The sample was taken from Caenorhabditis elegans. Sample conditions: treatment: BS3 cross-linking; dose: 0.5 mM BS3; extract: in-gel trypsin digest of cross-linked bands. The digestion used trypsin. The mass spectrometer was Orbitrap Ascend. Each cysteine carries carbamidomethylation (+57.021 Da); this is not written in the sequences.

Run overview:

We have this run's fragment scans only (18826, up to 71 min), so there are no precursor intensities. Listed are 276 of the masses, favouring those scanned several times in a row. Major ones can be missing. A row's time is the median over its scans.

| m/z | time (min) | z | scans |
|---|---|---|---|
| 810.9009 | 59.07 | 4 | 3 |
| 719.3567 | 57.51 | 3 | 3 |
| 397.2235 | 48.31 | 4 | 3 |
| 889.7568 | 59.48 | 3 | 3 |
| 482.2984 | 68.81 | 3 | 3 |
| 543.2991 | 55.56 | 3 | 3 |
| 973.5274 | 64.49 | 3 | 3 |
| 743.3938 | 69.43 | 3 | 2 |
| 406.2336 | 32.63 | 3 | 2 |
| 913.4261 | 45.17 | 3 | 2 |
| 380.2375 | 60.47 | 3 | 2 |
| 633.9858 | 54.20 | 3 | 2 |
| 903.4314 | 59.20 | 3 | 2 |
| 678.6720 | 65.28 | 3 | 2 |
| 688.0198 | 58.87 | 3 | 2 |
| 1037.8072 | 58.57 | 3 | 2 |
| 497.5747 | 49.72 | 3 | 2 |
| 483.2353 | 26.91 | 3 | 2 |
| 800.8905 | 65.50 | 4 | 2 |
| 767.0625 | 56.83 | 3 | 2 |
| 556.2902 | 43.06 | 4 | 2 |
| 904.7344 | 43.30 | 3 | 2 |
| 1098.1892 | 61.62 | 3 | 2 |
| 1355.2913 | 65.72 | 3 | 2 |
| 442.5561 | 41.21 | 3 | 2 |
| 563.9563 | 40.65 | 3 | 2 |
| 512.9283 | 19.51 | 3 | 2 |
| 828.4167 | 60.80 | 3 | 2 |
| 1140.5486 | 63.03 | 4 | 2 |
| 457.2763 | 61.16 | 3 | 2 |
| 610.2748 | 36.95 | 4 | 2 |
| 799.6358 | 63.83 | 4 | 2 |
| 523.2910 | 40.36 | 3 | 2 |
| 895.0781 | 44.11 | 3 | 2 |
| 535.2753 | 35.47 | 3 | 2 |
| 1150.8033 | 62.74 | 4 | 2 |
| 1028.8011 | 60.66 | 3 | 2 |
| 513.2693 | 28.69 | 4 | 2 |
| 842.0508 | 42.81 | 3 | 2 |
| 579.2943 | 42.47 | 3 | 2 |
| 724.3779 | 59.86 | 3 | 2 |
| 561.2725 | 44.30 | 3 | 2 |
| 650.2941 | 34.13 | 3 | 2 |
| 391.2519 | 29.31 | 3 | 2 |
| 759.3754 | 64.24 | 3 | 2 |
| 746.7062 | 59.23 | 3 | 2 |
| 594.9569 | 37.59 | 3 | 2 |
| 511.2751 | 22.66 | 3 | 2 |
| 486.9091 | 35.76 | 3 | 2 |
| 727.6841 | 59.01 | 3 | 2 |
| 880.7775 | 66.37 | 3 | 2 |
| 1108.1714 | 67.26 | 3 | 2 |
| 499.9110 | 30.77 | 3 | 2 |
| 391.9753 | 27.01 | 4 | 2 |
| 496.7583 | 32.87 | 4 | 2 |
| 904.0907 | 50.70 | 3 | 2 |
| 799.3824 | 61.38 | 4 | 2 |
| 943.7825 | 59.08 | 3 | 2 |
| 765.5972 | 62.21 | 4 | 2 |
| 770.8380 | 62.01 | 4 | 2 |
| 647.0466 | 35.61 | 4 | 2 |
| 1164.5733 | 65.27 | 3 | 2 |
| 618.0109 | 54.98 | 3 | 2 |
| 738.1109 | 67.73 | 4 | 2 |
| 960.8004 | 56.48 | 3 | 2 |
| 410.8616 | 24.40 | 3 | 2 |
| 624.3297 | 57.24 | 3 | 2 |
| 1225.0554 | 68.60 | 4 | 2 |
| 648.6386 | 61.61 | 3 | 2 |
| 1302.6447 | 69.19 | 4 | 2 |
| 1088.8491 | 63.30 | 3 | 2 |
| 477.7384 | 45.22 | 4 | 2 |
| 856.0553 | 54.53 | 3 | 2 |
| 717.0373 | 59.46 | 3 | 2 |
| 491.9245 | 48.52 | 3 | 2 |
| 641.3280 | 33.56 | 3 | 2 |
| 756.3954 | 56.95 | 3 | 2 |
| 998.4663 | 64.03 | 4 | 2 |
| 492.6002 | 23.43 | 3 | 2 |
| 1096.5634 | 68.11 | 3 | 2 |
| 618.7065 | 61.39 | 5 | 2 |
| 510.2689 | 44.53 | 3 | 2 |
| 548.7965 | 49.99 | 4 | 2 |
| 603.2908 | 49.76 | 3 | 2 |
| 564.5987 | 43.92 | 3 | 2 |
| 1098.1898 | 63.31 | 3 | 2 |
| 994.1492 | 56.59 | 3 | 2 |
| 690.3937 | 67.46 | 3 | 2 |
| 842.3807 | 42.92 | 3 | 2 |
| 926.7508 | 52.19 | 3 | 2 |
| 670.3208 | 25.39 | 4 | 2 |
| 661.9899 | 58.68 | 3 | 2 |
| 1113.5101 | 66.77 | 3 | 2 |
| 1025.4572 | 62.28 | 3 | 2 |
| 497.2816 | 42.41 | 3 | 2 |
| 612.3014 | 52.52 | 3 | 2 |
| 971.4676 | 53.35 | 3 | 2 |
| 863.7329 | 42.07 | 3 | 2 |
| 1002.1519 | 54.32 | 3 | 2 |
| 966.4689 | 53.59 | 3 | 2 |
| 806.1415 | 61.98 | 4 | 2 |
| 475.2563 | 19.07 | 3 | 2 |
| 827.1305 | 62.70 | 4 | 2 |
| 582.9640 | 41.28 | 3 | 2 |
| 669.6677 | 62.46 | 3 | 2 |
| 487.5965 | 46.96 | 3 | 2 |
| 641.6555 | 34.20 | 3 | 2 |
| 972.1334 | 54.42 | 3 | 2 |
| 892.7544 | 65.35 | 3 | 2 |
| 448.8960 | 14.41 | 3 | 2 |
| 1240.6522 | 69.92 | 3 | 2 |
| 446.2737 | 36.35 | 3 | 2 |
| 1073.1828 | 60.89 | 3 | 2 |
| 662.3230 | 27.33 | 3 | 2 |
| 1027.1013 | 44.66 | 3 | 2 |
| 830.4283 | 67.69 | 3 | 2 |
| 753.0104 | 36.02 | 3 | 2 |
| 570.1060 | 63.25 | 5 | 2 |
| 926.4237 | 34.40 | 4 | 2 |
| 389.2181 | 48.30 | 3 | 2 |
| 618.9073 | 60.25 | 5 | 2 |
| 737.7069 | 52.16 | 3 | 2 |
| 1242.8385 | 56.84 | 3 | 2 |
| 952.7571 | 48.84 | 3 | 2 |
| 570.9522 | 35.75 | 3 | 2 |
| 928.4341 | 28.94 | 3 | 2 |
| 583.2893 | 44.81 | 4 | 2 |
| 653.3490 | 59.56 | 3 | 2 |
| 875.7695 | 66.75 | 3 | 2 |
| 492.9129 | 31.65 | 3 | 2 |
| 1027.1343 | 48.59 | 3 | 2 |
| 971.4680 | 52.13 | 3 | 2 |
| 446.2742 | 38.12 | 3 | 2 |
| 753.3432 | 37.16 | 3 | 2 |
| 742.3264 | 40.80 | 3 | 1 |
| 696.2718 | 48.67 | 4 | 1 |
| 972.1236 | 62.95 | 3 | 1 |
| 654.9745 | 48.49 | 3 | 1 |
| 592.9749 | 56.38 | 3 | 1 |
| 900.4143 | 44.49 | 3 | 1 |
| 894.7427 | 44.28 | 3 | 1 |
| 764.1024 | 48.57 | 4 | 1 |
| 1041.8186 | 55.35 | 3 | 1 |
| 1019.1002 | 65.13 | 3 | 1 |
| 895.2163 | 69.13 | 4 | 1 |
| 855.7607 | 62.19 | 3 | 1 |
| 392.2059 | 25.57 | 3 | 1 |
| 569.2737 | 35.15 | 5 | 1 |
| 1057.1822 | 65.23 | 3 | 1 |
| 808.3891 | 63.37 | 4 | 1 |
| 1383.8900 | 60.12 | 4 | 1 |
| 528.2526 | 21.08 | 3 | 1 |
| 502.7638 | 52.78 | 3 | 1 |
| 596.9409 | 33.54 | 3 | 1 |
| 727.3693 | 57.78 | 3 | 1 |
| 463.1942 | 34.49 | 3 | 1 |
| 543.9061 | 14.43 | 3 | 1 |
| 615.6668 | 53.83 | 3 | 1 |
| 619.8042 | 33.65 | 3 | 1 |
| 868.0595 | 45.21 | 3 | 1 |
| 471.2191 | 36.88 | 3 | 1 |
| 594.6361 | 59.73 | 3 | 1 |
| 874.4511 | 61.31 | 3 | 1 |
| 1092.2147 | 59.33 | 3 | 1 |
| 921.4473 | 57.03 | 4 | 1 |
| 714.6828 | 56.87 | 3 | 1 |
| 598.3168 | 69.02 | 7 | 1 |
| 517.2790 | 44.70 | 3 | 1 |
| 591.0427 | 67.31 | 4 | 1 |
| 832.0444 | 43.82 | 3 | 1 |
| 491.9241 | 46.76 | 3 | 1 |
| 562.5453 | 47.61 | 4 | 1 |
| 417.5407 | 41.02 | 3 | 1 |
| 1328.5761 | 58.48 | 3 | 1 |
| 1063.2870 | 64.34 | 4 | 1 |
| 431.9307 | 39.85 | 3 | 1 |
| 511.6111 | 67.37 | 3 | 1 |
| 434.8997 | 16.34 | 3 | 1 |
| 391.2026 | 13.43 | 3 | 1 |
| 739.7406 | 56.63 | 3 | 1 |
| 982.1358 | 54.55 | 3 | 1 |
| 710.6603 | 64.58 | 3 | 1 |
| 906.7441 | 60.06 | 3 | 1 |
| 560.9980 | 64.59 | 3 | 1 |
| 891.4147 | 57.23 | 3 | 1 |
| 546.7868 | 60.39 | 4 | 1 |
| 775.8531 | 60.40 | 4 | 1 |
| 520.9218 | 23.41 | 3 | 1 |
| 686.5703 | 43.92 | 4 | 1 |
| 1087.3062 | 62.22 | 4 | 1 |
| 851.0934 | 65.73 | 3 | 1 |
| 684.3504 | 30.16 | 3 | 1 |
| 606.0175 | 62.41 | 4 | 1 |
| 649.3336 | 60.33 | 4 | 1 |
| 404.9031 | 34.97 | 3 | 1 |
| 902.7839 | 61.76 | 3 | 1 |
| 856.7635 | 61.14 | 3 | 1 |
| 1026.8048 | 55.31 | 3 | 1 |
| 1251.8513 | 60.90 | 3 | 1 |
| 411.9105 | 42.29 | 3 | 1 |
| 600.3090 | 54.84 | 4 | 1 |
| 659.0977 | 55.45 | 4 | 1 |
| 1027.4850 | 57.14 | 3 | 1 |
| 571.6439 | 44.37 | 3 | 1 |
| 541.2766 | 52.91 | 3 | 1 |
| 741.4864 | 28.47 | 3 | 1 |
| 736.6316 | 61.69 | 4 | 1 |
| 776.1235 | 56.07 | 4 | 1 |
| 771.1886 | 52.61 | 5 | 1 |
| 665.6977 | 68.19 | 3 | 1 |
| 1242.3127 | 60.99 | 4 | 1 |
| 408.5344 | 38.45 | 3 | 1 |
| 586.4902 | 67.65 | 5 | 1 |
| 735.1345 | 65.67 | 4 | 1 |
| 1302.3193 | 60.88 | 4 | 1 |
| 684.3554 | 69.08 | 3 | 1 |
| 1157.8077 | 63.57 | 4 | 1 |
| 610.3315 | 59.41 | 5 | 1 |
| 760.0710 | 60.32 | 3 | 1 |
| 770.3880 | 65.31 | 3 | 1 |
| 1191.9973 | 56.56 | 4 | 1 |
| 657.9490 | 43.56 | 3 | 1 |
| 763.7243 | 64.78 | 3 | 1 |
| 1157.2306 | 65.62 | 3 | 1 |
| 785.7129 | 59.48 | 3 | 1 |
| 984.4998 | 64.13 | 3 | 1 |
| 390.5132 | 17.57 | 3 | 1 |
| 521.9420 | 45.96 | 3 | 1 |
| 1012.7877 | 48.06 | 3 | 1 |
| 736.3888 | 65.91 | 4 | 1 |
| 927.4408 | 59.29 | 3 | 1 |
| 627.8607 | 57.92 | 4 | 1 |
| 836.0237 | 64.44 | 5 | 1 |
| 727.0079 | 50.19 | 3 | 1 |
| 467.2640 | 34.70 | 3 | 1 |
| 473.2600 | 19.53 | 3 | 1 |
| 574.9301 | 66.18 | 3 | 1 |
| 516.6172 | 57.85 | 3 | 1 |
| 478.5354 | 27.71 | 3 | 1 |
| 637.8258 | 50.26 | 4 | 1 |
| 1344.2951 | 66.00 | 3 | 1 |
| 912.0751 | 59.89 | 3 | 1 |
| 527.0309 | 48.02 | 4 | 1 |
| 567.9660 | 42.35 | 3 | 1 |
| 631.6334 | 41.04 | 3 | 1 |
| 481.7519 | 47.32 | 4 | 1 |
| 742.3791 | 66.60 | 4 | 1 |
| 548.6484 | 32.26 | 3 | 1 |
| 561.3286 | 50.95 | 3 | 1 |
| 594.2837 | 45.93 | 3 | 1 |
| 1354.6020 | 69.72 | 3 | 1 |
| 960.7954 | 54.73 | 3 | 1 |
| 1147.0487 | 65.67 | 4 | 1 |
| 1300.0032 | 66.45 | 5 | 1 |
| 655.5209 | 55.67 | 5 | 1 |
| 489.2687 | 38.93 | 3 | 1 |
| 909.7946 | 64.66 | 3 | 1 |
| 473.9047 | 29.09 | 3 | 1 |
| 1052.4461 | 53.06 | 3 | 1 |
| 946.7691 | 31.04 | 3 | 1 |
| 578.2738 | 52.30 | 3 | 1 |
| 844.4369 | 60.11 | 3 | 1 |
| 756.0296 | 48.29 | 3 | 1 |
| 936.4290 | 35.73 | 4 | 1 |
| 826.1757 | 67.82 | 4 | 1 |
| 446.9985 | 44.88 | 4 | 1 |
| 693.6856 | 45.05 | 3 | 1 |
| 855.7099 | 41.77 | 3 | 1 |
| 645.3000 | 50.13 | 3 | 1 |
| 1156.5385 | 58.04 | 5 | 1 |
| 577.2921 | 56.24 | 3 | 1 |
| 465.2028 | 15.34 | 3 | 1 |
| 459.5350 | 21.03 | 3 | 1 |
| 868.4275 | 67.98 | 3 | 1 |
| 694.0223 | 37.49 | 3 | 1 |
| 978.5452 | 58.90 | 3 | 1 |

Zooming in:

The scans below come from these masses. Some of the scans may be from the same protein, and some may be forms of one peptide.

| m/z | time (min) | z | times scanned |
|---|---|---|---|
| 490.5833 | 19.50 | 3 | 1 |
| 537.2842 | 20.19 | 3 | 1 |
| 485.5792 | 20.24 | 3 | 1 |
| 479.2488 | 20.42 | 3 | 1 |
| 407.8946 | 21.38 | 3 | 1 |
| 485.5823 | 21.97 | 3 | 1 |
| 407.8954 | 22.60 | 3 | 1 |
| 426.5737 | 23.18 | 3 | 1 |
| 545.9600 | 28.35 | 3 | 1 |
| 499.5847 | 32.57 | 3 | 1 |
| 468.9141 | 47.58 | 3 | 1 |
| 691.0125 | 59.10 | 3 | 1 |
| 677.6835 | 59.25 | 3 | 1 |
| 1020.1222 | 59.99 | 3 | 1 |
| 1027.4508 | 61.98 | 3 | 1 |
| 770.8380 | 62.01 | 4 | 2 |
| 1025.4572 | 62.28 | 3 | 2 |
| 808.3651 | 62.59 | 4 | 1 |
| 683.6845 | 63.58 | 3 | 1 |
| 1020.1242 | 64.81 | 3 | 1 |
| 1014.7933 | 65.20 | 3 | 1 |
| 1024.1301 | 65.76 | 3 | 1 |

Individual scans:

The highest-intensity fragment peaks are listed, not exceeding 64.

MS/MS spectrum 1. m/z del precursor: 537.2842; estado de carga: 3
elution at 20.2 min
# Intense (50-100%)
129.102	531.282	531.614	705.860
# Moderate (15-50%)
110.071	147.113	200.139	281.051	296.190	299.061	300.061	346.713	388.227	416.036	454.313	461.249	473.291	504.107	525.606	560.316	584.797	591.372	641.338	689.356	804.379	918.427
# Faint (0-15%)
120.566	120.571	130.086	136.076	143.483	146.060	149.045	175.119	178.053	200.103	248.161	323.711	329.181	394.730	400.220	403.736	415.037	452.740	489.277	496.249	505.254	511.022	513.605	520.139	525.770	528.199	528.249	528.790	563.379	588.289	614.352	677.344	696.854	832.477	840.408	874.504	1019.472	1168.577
Annotation: 531.614 is prec-NH3+++; 531.282 is prec-H2O+++; 918.427 is y8; 454.313 is b4; 804.379 is y7; 591.372 is b5; 560.316 is y5; 689.356 is y6; 461.249 is b8++; 110.071 is H immonium; 346.713 is b6++; 296.190 is b5++; 388.227 is y3; 175.119 is y1; 1019.472 is y9; 525.770 is b9++; 489.277 is y4; 563.379 is a5; 452.740 is b8-NH3++; 394.730 is b7-H2O++; 403.736 is b7++
Sequences that fit:
1) RLLAHTNDEATNVR | 99%

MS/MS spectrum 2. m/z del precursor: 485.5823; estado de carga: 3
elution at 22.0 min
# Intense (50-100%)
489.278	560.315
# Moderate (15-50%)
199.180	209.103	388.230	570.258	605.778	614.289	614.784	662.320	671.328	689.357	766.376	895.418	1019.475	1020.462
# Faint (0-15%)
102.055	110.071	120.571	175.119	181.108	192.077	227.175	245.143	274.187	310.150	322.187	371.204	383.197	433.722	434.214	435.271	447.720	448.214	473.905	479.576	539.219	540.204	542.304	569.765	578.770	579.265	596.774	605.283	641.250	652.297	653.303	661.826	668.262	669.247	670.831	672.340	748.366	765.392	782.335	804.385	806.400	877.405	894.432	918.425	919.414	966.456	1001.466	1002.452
Annotation: 489.278 is y4; 560.315 is y5; 199.180 is a2; 388.230 is y3; 209.103 is internal AH; 671.328 is y12++ M+1; 605.778 is y11-NH3++; 614.289 is y11++; 662.320 is y12-NH3++; 689.357 is y6; 570.258 is y10-NH3++; 1019.475 is y9; 479.576 is prec-NH3+++; 175.119 is y1; 670.831 is y12++; 765.392 is b7; 227.175 is b2; 274.187 is y2; 894.432 is b8; 605.283 is y11-H2O++; 110.071 is H immonium; 102.055 is E immonium; 1002.452 is y9-NH3; 804.385 is y7; 542.304 is y5-H2O; 322.187 is internal LAH; 578.770 is y10++; 661.826 is y12-H2O++; 569.765 is y10-H2O++; 918.425 is y8; 181.108 is internal AH-CO; 877.405 is b8-NH3; 245.143 is y4++; 1001.466 is y9-H2O; 748.366 is b7-NH3; 383.197 is b7++; 435.271 is b4; 310.150 is internal AHT; 371.204 is y3-NH3; 447.720 is b8++
Sequences that fit:
1) LLAHTNDEATNVR selected as M+1 | 45%
2) LLAHTN(deam)DEATNVR | 40%
Deamidation and a 13C precursor both add about 1 Da.

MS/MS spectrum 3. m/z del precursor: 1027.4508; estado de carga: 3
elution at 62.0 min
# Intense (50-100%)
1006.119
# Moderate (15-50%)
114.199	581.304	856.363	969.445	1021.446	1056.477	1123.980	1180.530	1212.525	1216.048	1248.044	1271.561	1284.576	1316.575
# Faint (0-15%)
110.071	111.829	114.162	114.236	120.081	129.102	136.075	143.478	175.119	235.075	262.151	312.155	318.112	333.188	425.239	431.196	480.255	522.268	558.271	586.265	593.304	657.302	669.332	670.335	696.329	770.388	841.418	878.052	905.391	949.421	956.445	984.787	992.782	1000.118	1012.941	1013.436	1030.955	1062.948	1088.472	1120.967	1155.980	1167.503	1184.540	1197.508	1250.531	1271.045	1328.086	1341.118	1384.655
Annotation: none
Sequences that fit: no peptide assigned

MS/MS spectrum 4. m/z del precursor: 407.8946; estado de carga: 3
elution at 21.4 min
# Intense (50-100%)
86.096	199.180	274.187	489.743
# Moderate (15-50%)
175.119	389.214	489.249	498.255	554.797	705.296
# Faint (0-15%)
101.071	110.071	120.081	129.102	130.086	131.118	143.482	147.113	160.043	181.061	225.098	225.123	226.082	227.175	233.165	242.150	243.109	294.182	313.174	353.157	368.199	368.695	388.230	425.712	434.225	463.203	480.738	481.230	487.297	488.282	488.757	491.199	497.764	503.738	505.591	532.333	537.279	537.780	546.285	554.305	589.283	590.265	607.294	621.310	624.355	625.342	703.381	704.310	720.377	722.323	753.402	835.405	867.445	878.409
Annotation: 274.187 is y2; 86.096 is L/I immonium; 199.180 is a2; 489.743 is y8-NH3++; 554.797 is y9++; 389.214 is y3; 498.255 is y8++; 175.119 is y1; 625.342 is y5; 488.282 is y4; 227.175 is b2; 867.445 is y7; 434.225 is y7++; 110.071 is H immonium; 101.071 is Q immonium; 753.402 is y6; 242.150 is internal LQ; 313.174 is y5++; 243.109 is internal QN; 546.285 is y9-NH3++; 425.712 is y7-NH3++; 368.695 is y6-NH3++
Sequences that fit:
1) LLQNQHVN(deam)VR | 99%

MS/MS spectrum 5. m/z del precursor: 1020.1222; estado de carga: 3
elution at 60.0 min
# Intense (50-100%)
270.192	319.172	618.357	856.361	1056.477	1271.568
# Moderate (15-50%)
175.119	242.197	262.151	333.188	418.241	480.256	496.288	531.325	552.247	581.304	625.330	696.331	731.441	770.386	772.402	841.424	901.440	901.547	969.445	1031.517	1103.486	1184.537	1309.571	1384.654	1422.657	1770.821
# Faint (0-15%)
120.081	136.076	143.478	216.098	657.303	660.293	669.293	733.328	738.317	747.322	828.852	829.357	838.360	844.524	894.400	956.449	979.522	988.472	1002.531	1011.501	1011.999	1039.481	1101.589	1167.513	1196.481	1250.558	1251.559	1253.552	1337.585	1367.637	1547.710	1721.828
Annotation: 1271.568 is y11; 1056.477 is y9; 856.361 is y7; 969.445 is y8; 1384.654 is y12; 841.424 is b8; 1184.537 is y10; 581.304 is y5; 175.119 is y1; 1103.486 is b10; 696.331 is y6; 262.151 is y2; 333.188 is y3; 770.386 is b7; 480.256 is y4; 552.247 is b10++; 669.293 is b12++; 829.357 is b15-H2O++ M+1; 120.081 is F immonium; 136.076 is Y immonium; 1167.513 is y10-NH3; 1039.481 is b10-CH4SO; 956.449 is b9; 1253.552 is y11-H2O; 747.322 is b14-H2O++; 894.400 is b16++; 1547.710 is y13; 657.303 is b6; 828.852 is b15-H2O++; 1251.559 is b11 M+1; 1367.637 is y12-NH3; 660.293 is b12-H2O++; 1337.585 is b12; 1250.558 is b11; 216.098 is internal SQ
Sequences that fit:
1) M(ox)STLHALADM(ox)FSSSYLSQSLCDTFASR | 99%

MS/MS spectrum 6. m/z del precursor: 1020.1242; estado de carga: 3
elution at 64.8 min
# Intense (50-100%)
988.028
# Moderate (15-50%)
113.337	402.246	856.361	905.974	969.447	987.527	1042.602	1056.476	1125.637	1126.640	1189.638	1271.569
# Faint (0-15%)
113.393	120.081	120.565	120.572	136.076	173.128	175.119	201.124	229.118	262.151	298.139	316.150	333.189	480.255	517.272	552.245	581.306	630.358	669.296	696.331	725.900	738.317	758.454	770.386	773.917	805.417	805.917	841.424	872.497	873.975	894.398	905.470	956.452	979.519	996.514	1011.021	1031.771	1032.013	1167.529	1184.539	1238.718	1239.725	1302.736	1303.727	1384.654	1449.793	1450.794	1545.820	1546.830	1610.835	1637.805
Same precursor as scan 5, but 5 min later. Recurring here: scan 5's y5, y6, y7, y8, y9, y10, y11 and y12.
Annotation: 1271.569 is y11; 1056.476 is y9; 856.361 is y7; 969.447 is y8; 1384.654 is y12; 175.119 is y1; 1184.539 is y10; 120.081 is F immonium; 696.331 is y6; 262.151 is y2; 136.076 is Y immonium; 581.306 is y5; 333.189 is y3; 480.255 is y4; 552.245 is b10++; 669.296 is b12++; 894.398 is b16++; 956.452 is b9; 841.424 is b8; 770.386 is b7
Sequences that fit:
1) M(ox)STLHALADM(ox)FSSSYLSQSLCDTFASR | 99%

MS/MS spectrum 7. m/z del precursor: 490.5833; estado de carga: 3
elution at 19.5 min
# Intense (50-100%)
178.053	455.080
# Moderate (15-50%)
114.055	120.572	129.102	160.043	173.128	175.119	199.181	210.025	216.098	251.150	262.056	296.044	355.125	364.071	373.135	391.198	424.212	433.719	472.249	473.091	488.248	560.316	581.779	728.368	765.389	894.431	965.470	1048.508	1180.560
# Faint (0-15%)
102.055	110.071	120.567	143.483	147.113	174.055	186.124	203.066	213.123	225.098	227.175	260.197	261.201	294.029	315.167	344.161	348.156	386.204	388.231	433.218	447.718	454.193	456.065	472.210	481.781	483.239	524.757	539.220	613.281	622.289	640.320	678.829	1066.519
Annotation: none
Sequences that fit: unassigned

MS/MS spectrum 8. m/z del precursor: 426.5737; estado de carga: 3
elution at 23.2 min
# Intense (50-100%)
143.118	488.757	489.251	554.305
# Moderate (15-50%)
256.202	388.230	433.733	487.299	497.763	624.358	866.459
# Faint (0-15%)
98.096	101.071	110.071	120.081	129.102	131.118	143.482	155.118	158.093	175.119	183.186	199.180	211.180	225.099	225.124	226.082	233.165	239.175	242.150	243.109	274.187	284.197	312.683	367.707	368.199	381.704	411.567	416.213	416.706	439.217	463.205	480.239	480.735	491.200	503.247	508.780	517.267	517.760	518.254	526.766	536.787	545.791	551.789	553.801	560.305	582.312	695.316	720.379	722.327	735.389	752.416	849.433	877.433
Annotation: none
Sequences that fit: no reliable match

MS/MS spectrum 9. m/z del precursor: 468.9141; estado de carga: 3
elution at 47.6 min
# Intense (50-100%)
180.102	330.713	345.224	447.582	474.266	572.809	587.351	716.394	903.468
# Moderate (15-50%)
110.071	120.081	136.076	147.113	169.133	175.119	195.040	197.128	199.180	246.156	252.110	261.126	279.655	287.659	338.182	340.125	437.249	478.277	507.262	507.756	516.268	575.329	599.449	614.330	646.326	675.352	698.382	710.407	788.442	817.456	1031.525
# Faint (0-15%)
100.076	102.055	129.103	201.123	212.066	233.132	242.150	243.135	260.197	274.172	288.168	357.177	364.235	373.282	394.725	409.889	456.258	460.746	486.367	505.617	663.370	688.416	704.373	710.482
Annotation: 572.809 is y9++; 903.468 is y7; 447.582 is prec-CH4SO+++; 175.119 is y1; 261.126 is b2; 646.326 is y10++; 675.352 is y5; 507.756 is y8-NH3++; 338.182 is y2; 197.128 is b2-CH4SO; 110.071 is H immonium; 437.249 is y3; 516.268 is y8++; 136.076 is Y immonium; 287.659 is y4++; 788.442 is y6; 507.262 is y8-H2O++; 1031.525 is y8; 614.330 is y10-CH4SO++; 394.725 is y6++; 357.177 is internal LQD; 233.132 is a2
Sequences that fit:
1) LM(ox)LQDITHVYR | 99%

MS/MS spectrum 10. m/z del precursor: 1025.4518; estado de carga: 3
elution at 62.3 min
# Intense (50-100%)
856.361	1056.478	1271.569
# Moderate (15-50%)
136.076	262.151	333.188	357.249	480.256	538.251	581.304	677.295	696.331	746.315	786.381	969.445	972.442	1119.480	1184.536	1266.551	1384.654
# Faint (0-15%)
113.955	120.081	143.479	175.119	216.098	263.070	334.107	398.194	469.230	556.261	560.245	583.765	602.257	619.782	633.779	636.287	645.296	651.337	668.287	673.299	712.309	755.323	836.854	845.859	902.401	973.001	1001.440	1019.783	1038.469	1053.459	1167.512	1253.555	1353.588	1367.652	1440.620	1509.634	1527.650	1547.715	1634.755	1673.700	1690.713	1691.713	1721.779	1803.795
Compared with scan 6, the neutral mass is about 15.98 Da heavier. Recurring here: that scan's y5, y6, y7, y8, y9, y10, y11 and y12. Shifted by that mass, divided by the ion's charge: scan 6's b7 to 786.381, b9 to 972.442, b10++ to 560.245, b12++ to 677.295, b16++ to 902.401.
Annotation: 1271.569 is y11; 1056.478 is y9; 856.361 is y7; 969.445 is y8; 1384.654 is y12; 1184.536 is y10; 581.304 is y5; 696.331 is y6; 333.188 is y3; 262.151 is y2; 972.442 is b9; 786.381 is b7; 1119.480 is b10; 136.076 is Y immonium; 480.256 is y4; 1266.551 is b11; 677.295 is b12++; 120.081 is F immonium; 1509.634 is b14-H2O; 175.119 is y1; 560.245 is b10++; 673.299 is b6; 1547.715 is y13; 1253.555 is y11-H2O; 902.401 is b16++; 1167.512 is y10-NH3; 1803.795 is b16; 755.323 is b14-H2O++; 1691.713 is b15 M+1; 836.854 is b15-H2O++; 633.779 is b11++; 1353.588 is b12; 1527.650 is b14; 216.098 is internal SQ; 668.287 is b12-H2O++; 1721.779 is y15; 602.257 is b5; 1690.713 is b15; 1053.459 is b19++; 334.107 is b3-H2O; 1440.620 is b13; 1019.783 is prec-NH3+++; 636.287 is y11++; 1038.469 is y9-H2O; 1001.440 is b18-NH3++; 263.070 is internal DM(ox); 845.859 is b15++; 583.765 is y10-H2O++; 1634.755 is y14
Sequences that fit:
1) M(diox)STLHALADM(ox)FSSSYLSQSLCDTFASR | 85%

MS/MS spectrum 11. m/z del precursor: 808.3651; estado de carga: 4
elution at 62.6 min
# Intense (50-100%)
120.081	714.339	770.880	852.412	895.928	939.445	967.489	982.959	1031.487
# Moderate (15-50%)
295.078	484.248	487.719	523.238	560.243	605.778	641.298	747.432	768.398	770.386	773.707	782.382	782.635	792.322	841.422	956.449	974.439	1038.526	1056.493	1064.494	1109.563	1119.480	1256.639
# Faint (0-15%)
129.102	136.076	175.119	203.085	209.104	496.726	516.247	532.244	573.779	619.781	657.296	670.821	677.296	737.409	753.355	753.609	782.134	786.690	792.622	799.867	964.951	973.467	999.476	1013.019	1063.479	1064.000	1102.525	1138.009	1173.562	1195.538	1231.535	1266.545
Relative to scan 10, this peptide measures about 156.10 Da heavier. Recurring here: that scan's b10, b10++, b11, b12++ and y1. Shifted by that mass, divided by the ion's charge: scan 10's y5 to 737.409 (y6 here), y11++ to 714.339 (y12++ here).
Annotation: 939.445 is y16++; 982.959 is y17++; 120.081 is F immonium; 770.880 is y13++; 714.339 is y12++; 895.928 is y15++; 852.412 is y14++; 1119.480 is b10; 1056.493 is y18++; 560.243 is b10++; 841.422 is b8; 956.449 is b9; 770.386 is b7; 974.439 is y17-NH3++; 175.119 is y1; 136.076 is Y immonium; 209.104 is internal HA; 737.409 is y6; 1266.545 is b11; 670.821 is y11++; 677.296 is b12++; 1138.009 is y19++; 657.296 is b6
Sequences that fit:
1) M(ox)STLHALADM(diox)FSSSYLSQSLCDTFASRR | 85%
2) MSTLH(ox)ALADM(diox)FSSSYLSQSLCDTFASRR | 5%
The doubt is over which residue is modified.

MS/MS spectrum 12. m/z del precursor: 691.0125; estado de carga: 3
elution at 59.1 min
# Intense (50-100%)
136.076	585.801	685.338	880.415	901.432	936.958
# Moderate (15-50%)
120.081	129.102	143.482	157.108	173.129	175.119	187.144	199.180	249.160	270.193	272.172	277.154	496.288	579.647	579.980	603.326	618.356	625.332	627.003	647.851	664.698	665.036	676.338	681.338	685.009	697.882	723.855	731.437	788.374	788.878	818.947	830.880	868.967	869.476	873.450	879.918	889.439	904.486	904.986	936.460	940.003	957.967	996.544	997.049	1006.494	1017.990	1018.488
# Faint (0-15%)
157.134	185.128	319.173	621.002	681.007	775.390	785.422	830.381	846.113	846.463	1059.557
Annotation: 901.432 is y16++; 685.338 is prec-NH3+++; 175.119 is y1; 685.009 is prec-H2O+++; 957.967 is y17++; 120.081 is F immonium; 723.855 is y13++; 625.332 is b5; 618.356 is y6; 788.878 is y14++ M+1; 788.374 is y14++; 270.193 is b2; 496.288 is b4; 157.108 is y1-H2O; 731.437 is y7; 319.173 is y3
Sequences that fit:
1) RIPEEFESCGLLSIVGSR with a sodium ion in place of a proton (+21.982 Da) (unlocalised) | 40%

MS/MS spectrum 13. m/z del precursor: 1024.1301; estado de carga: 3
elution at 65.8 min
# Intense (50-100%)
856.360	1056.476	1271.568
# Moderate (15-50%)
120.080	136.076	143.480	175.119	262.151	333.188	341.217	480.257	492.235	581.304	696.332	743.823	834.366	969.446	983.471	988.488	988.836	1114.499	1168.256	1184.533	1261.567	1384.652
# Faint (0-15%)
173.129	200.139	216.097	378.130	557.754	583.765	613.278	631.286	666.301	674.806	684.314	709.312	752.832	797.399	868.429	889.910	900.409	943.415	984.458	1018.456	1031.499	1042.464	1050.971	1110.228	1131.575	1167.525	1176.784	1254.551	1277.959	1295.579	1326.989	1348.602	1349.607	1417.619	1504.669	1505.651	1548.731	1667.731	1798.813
Annotation: 1056.476 is y9; 1271.568 is y11; 856.360 is y7; 969.446 is y8; 1384.652 is y12; 333.188 is y3; 120.080 is F immonium; 581.304 is y5; 1184.533 is y10; 136.076 is Y immonium; 175.119 is y1; 696.332 is y6; 262.151 is y2; 480.257 is y4; 1254.551 is y11-NH3; 1018.456 is prec-NH3+++; 900.409 is b16++; 1042.464 is b19-H2O++; 216.097 is internal SQ; 1505.651 is b14-H2O; 583.765 is y10-H2O++; 684.314 is y12-NH3++
Sequences that fit:
1) M(ox)S(fo)TLHALADMFSSSYLSQSLCDTFASR | 35%
2) M(ox)ST(fo)LHALADMFSSSYLSQSLCDTFASR | 30%
3) (fo)-M(ox)STLHALADMFSSSYLSQSLCDTFASR | 5%
The doubt is over which residue is modified.

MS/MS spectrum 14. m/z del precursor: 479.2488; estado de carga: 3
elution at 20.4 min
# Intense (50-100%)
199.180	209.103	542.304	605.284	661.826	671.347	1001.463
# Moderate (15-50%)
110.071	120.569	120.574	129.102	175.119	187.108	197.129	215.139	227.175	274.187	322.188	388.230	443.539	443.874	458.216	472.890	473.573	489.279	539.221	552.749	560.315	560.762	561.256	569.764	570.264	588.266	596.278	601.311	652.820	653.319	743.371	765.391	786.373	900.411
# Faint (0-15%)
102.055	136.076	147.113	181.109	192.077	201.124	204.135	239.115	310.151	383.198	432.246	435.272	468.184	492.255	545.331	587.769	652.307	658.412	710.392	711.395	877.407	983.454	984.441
Relative to scan 1, this peptide measures about 174.11 Da lighter. The peaks in common include that scan's y1, y3, y4 and y5.
Annotation: 199.180 is a2; 671.347 is y6; 605.284 is y11++; 661.826 is y12++; 542.304 is y5-H2O; 1001.463 is y9; 209.103 is internal AH; 596.278 is y11-H2O++; 489.279 is y4; 570.264 is y10++ M+1; 569.764 is y10++; 653.319 is y12-NH3++; 388.230 is y3; 110.071 is H immonium; 560.762 is y10-H2O++; 227.175 is b2; 175.119 is y1; 274.187 is y2; 561.256 is y10-NH3++; 652.820 is y12-H2O++; 765.391 is b7; 560.315 is y5; 900.411 is y8; 322.188 is internal LAH; 786.373 is y7; 473.573 is prec-NH3+++; 383.198 is b7++; 239.115 is internal HT; 984.441 is y9-NH3; 983.454 is y9-H2O; 181.109 is internal AH-CO; 310.151 is internal AHT; 468.184 is internal HTND; 435.272 is b4
Sequences that fit:
1) LLAHTNDE(-h2o)ATNVR | 80%

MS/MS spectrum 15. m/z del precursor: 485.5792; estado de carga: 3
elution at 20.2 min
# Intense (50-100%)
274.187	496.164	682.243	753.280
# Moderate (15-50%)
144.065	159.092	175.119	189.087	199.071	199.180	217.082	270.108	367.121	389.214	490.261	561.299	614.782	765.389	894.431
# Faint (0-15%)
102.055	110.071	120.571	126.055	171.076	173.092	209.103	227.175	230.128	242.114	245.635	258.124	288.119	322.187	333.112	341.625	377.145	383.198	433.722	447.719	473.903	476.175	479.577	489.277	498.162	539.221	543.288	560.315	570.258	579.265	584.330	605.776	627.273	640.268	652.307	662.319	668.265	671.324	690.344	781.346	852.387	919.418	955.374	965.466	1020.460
Annotation: 274.187 is y2; 270.108 is internal ATN(deam)-H2O; 490.261 is y4; 561.299 is y5; 199.180 is a2; 389.214 is y3; 765.389 is b7; 894.431 is b8; 175.119 is y1; 614.782 is y11++; 605.776 is y11-H2O++; 671.324 is y12++; 1020.460 is y9; 383.198 is b7++; 479.577 is prec-H2O+++; 227.175 is b2; 102.055 is E immonium; 965.466 is b9; 447.719 is b8++; 110.071 is H immonium; 662.319 is y12-H2O++; 570.258 is y10-H2O++; 579.265 is y10++; 690.344 is y6; 245.635 is y4++; 543.288 is y5-H2O; 288.119 is internal ATN(deam); 322.187 is internal LAH; 919.418 is y8
Sequences that fit:
1) LLAHTNDEATN(deam)VR | 99%

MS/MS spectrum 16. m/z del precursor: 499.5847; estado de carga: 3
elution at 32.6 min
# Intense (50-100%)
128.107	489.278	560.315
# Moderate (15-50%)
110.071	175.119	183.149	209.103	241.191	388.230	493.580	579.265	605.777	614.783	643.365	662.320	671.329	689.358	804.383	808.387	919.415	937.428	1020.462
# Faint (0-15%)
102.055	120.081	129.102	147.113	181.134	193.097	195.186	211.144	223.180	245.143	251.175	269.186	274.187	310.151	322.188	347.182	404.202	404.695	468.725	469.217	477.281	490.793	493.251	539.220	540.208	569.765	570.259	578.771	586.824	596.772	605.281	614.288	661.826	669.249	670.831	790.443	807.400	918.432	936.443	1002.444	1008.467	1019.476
Compared with scan 1, this peptide measures about 113.10 Da lighter. Recurring here: scan 1's y1, y3, y4, y5, y6, y7, y8 and y9. Shifted by that mass, divided by the ion's charge: that scan's b9++ to 469.217 (b8++ here).
Annotation: 489.278 is y4; 560.315 is y5; 388.230 is y3; 605.777 is y11-NH3++; 804.383 is y7; 209.103 is internal AH; 689.358 is y6; 110.071 is H immonium; 662.320 is y12-NH3++; 937.428 is b8; 493.580 is prec-H2O+++; 175.119 is y1; 808.387 is b7; 614.288 is y11++; 1019.476 is y9; 605.281 is y11-H2O++; 274.187 is y2; 469.217 is b8++; 670.831 is y12++; 102.055 is E immonium; 570.259 is y10-NH3++; 918.432 is y8; 569.765 is y10-H2O++; 129.102 is a1; 661.826 is b12++; 1002.444 is y9-NH3; 322.188 is internal LAH; 1008.467 is b9; 245.143 is y4++; 310.151 is internal AHT; 578.771 is y10++
Sequences that fit:
1) (carb)-LLAHTNDEATNVR | 85%

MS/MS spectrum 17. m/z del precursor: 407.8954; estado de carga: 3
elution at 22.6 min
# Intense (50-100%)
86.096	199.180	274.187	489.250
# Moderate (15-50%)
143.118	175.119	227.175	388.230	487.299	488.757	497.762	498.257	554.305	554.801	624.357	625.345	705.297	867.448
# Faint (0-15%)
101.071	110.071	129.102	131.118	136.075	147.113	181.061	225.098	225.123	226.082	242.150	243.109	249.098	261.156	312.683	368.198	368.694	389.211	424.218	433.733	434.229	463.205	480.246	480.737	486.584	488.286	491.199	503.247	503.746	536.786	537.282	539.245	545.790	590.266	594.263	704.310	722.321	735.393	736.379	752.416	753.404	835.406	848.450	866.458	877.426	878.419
The same precursor as scan 4. A modification may sit on another residue here, which would move the fragments between the two sites. Shared peaks include that scan's b2, y1, y2, y8++ and y9++.
Annotation: 86.096 is L/I immonium; 199.180 is a2; 274.187 is y2; 554.801 is y9++; 624.357 is y5; 498.257 is y8++; 487.299 is y4; 175.119 is y1; 227.175 is b2; 388.230 is y3; 866.458 is y7; 110.071 is H immonium; 752.416 is y6; 433.733 is y7++; 243.109 is internal NQ; 101.071 is Q immonium; 312.683 is y5++
Sequences that fit:
1) LLQ(deam)NQHVNVR | 75%
2) LLQN(deam)QHVNVR | 20%
The doubt is over which residue is modified.

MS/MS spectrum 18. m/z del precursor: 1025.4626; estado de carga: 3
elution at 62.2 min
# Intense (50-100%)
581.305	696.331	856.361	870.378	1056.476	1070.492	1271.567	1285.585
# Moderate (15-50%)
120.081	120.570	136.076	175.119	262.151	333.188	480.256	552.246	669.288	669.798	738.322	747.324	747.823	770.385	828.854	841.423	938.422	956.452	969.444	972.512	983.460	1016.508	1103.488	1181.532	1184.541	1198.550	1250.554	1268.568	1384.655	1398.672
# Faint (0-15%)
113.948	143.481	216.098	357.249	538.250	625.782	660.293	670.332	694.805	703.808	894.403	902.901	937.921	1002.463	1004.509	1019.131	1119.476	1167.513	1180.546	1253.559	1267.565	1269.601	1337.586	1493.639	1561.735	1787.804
Same precursor as scan 10 and at about the same time. A modification may sit on another residue here, which would move the fragments between the two sites. The peaks in common include that scan's y5, y6, y7, y8, y9, y10, y11 and y12.
Annotation: 1271.567 is y11; 1056.476 is y9; 856.361 is y7; 696.331 is y6; 581.305 is y5; 333.188 is y3; 262.151 is y2; 969.444 is y8; 480.256 is y4; 1384.655 is y12; 175.119 is y1; 1184.541 is y10; 770.385 is b7; 136.076 is Y immonium; 120.081 is F immonium; 841.423 is b8; 956.452 is b9; 216.098 is internal SQ; 1119.476 is b10; 1167.513 is y10-NH3; 1253.559 is y11-H2O
Sequences that fit:
1) M(ox)STLHALADM(diox)FSSSYLSQSLCDTFASR | 85%

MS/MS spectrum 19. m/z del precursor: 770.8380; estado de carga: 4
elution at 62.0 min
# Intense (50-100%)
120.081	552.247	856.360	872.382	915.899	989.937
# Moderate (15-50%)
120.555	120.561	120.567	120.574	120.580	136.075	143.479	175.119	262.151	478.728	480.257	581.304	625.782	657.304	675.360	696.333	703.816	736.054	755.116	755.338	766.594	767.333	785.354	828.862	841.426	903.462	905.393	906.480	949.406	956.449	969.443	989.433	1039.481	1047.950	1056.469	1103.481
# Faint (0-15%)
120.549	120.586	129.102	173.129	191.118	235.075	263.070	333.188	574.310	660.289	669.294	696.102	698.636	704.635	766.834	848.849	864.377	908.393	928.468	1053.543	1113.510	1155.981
Annotation: none
Sequences that fit: no peptide assigned

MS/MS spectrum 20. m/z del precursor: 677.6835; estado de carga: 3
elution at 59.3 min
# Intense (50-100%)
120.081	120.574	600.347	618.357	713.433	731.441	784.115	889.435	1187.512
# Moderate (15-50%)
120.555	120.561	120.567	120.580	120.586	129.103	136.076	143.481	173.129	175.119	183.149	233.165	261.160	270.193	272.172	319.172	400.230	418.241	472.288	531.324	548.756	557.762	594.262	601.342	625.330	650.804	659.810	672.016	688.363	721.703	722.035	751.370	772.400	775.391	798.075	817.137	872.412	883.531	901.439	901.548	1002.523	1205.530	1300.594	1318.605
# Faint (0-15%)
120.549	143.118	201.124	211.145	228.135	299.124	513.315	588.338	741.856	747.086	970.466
Annotation: none
Sequences that fit: unknown

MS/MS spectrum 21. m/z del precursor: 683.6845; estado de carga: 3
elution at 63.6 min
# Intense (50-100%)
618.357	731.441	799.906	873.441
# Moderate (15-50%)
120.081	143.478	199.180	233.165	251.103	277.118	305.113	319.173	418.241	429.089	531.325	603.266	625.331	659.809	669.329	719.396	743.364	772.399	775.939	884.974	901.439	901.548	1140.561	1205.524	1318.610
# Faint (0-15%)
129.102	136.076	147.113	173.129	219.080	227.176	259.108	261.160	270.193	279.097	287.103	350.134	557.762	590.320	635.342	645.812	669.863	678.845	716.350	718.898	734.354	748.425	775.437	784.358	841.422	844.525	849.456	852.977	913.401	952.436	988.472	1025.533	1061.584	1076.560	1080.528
Annotation: 618.357 is y6; 731.441 is y7; 873.441 is a7; 1205.524 is b10; 277.118 is internal EF; 120.081 is F immonium; 418.241 is y4; 199.180 is internal LL-CO; 1318.610 is b11; 901.548 is y9; 319.173 is y3; 531.325 is y5; 901.439 is b7; 603.266 is b10++; 659.809 is b11++; 625.331 is b5; 772.399 is b6; 988.472 is b8; 1061.584 is y10; 227.176 is internal LL; 270.193 is b2; 844.525 is y8; 259.108 is internal EF-H2O; 716.350 is b12++
Sequences that fit:
1) RIPEEFESCGLLSIVGSR | 99%

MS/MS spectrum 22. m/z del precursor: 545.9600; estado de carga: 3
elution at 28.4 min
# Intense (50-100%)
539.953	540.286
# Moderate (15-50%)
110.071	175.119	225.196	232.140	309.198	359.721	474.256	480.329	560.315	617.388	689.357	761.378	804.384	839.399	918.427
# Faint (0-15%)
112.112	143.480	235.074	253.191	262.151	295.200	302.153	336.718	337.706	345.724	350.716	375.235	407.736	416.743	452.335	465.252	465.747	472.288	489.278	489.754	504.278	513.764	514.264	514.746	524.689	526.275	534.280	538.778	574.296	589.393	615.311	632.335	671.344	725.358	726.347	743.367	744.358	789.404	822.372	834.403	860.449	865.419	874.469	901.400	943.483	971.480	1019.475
Relative to scan 1, the neutral mass is about 26.03 Da heavier. The peaks in common include that scan's y1, y4, y5, y6, y7, y8 and y9. Moved by the same mass, divided by the ion's charge: that scan's b4 to 480.329, b5 to 617.388, b5++ to 309.198, b6++ to 359.721, b7++ to 416.743.
Annotation: 540.286 is prec-NH3+++; 539.953 is prec-H2O+++; 480.329 is b4; 804.384 is y7; 918.427 is y8; 617.388 is b5; 689.357 is y6; 560.315 is y5; 309.198 is b5++; 474.256 is b8++; 110.071 is H immonium; 175.119 is y1; 359.721 is b6++; 1019.475 is y9; 489.278 is y4; 538.778 is b9++; 416.743 is b7++; 407.736 is b7-H2O++; 452.335 is a4; 574.296 is b10++; 350.716 is b6-H2O++; 465.747 is b8-NH3++; 465.252 is b8-H2O++; 671.344 is y6-H2O; 589.393 is a5; 901.400 is y8-NH3
Sequences that fit:
1) (+26)-RLLAHTNDEATNVR | 75%

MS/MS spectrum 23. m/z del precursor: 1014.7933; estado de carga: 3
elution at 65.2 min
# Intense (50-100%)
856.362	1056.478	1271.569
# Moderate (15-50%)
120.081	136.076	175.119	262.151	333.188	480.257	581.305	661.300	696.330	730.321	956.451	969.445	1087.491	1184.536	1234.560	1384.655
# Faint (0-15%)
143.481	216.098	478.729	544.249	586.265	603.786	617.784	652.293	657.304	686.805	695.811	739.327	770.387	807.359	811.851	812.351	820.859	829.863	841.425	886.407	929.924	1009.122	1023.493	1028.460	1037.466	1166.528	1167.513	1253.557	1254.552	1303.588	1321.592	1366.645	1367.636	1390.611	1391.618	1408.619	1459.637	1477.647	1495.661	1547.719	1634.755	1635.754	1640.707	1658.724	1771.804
Against scan 5, the neutral mass is about 15.99 Da lighter. Shared peaks include that scan's y6, y7, y8, y9, y10, y11, y12 and y13. Moved by the same mass, divided by the ion's charge: scan 5's b10 to 1087.491, b10++ to 544.249, b11 to 1234.560, b12 to 1321.592, b12++ to 661.300.
Annotation: 1271.569 is y11; 1056.478 is y9; 856.362 is y7; 969.445 is y8; 1384.655 is y12; 1087.491 is b10; 1184.536 is y10; 696.330 is y6; 581.305 is y5; 956.451 is b9; 120.081 is F immonium; 333.188 is y3; 262.151 is y2; 136.076 is Y immonium; 1234.560 is b11; 480.257 is y4; 661.300 is b12++; 175.119 is y1; 739.327 is b14-H2O++; 1254.552 is y11-NH3; 1477.647 is b14-H2O; 820.859 is b15-H2O++; 770.387 is b7; 841.425 is b8; 1167.513 is y10-NH3; 1547.719 is y13; 1253.557 is y11-H2O; 617.784 is b11++; 1771.804 is b16; 652.293 is b12-H2O++; 886.407 is b16++; 478.729 is b9++; 1321.592 is b12; 544.249 is b10++; 657.304 is b6; 1028.460 is b19-H2O++; 1658.724 is b15; 1367.636 is y12-NH3; 1495.661 is b14; 1037.466 is b19++; 1640.707 is b15-H2O; 1391.618 is b13-H2O M+1; 216.098 is internal SQ; 929.924 is b17++; 1009.122 is prec-NH3+++; 1166.528 is y10-H2O; 1635.754 is y14 M+1; 1303.588 is b12-H2O; 829.863 is b15++; 695.811 is b13-H2O++; 1390.611 is b13-H2O; 586.265 is b5; 1634.755 is y14; 1408.619 is b13; 1023.493 is b10-CH4SO; 1366.645 is y12-H2O
Sequences that fit:
1) M(ox)STLHALADMFSSSYLSQSLCDTFASR | 99%

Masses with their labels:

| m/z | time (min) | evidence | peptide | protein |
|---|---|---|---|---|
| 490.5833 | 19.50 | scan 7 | unknown | - |
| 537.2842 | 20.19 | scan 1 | RLLAHTNDEATNVR | dpy-28 |
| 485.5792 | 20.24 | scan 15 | LLAHTNDEATN(deam)VR | dpy-28 |
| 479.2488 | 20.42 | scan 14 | LLAHTNDE(-h2o)ATNVR (uncertain) | dpy-28, if the peptide is right |
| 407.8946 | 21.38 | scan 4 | LLQNQHVN(deam)VR | dpy-28 |
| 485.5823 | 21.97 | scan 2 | LLAHTNDEATNVR selected as M+1 (uncertain) | dpy-28 |
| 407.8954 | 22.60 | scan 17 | LLQ(deam)NQHVNVR (site uncertain) | dpy-28 |
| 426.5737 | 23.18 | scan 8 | unknown | - |
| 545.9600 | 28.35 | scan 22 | (+26)-RLLAHTNDEATNVR (uncertain) | dpy-28, if the peptide is right |
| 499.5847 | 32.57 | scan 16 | (carb)-LLAHTNDEATNVR | dpy-28 |
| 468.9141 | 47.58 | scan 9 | LM(ox)LQDITHVYR | dpy-28 |
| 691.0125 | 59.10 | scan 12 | RIPEEFESCGLLSIVGSR, carrying a sodium ion in place of a proton (+21.982 Da) at an undetermined site (only a guess) | dpy-28, if the peptide is right |
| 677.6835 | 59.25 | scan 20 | unknown | - |
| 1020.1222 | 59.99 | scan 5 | M(ox)STLHALADM(ox)FSSSYLSQSLCDTFASR | dpy-28 |
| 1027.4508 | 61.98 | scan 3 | unknown | - |
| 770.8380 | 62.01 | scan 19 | unknown | - |
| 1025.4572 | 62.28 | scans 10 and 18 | M(ox)STLHALADM(diox)FSSSYLSQSLCDTFASR | dpy-28 |
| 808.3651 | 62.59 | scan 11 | M(ox)STLHALADM(diox)FSSSYLSQSLCDTFASRR (site uncertain) | dpy-28 |
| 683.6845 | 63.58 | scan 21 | RIPEEFESCGLLSIVGSR | dpy-28 |
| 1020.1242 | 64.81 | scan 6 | M(ox)STLHALADM(ox)FSSSYLSQSLCDTFASR | dpy-28 |
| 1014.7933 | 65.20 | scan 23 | M(ox)STLHALADMFSSSYLSQSLCDTFASR | dpy-28 |
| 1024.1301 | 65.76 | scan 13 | M(ox)S(fo)TLHALADMFSSSYLSQSLCDTFASR (only a guess) | dpy-28, if the peptide is right |

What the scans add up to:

- Scans 1, 2, 4, 5, 6, 9, 10, 11, 15, 16, 17, 18, 21 and 23: 7 peptides of Condensin complex subunit 1 (dpy-28, Q9U2M1). These scans cover residues 375-423, 432-445 and 460-477 of its 1499 residues. Scans 12, 13, 14 and 22 may belong here too.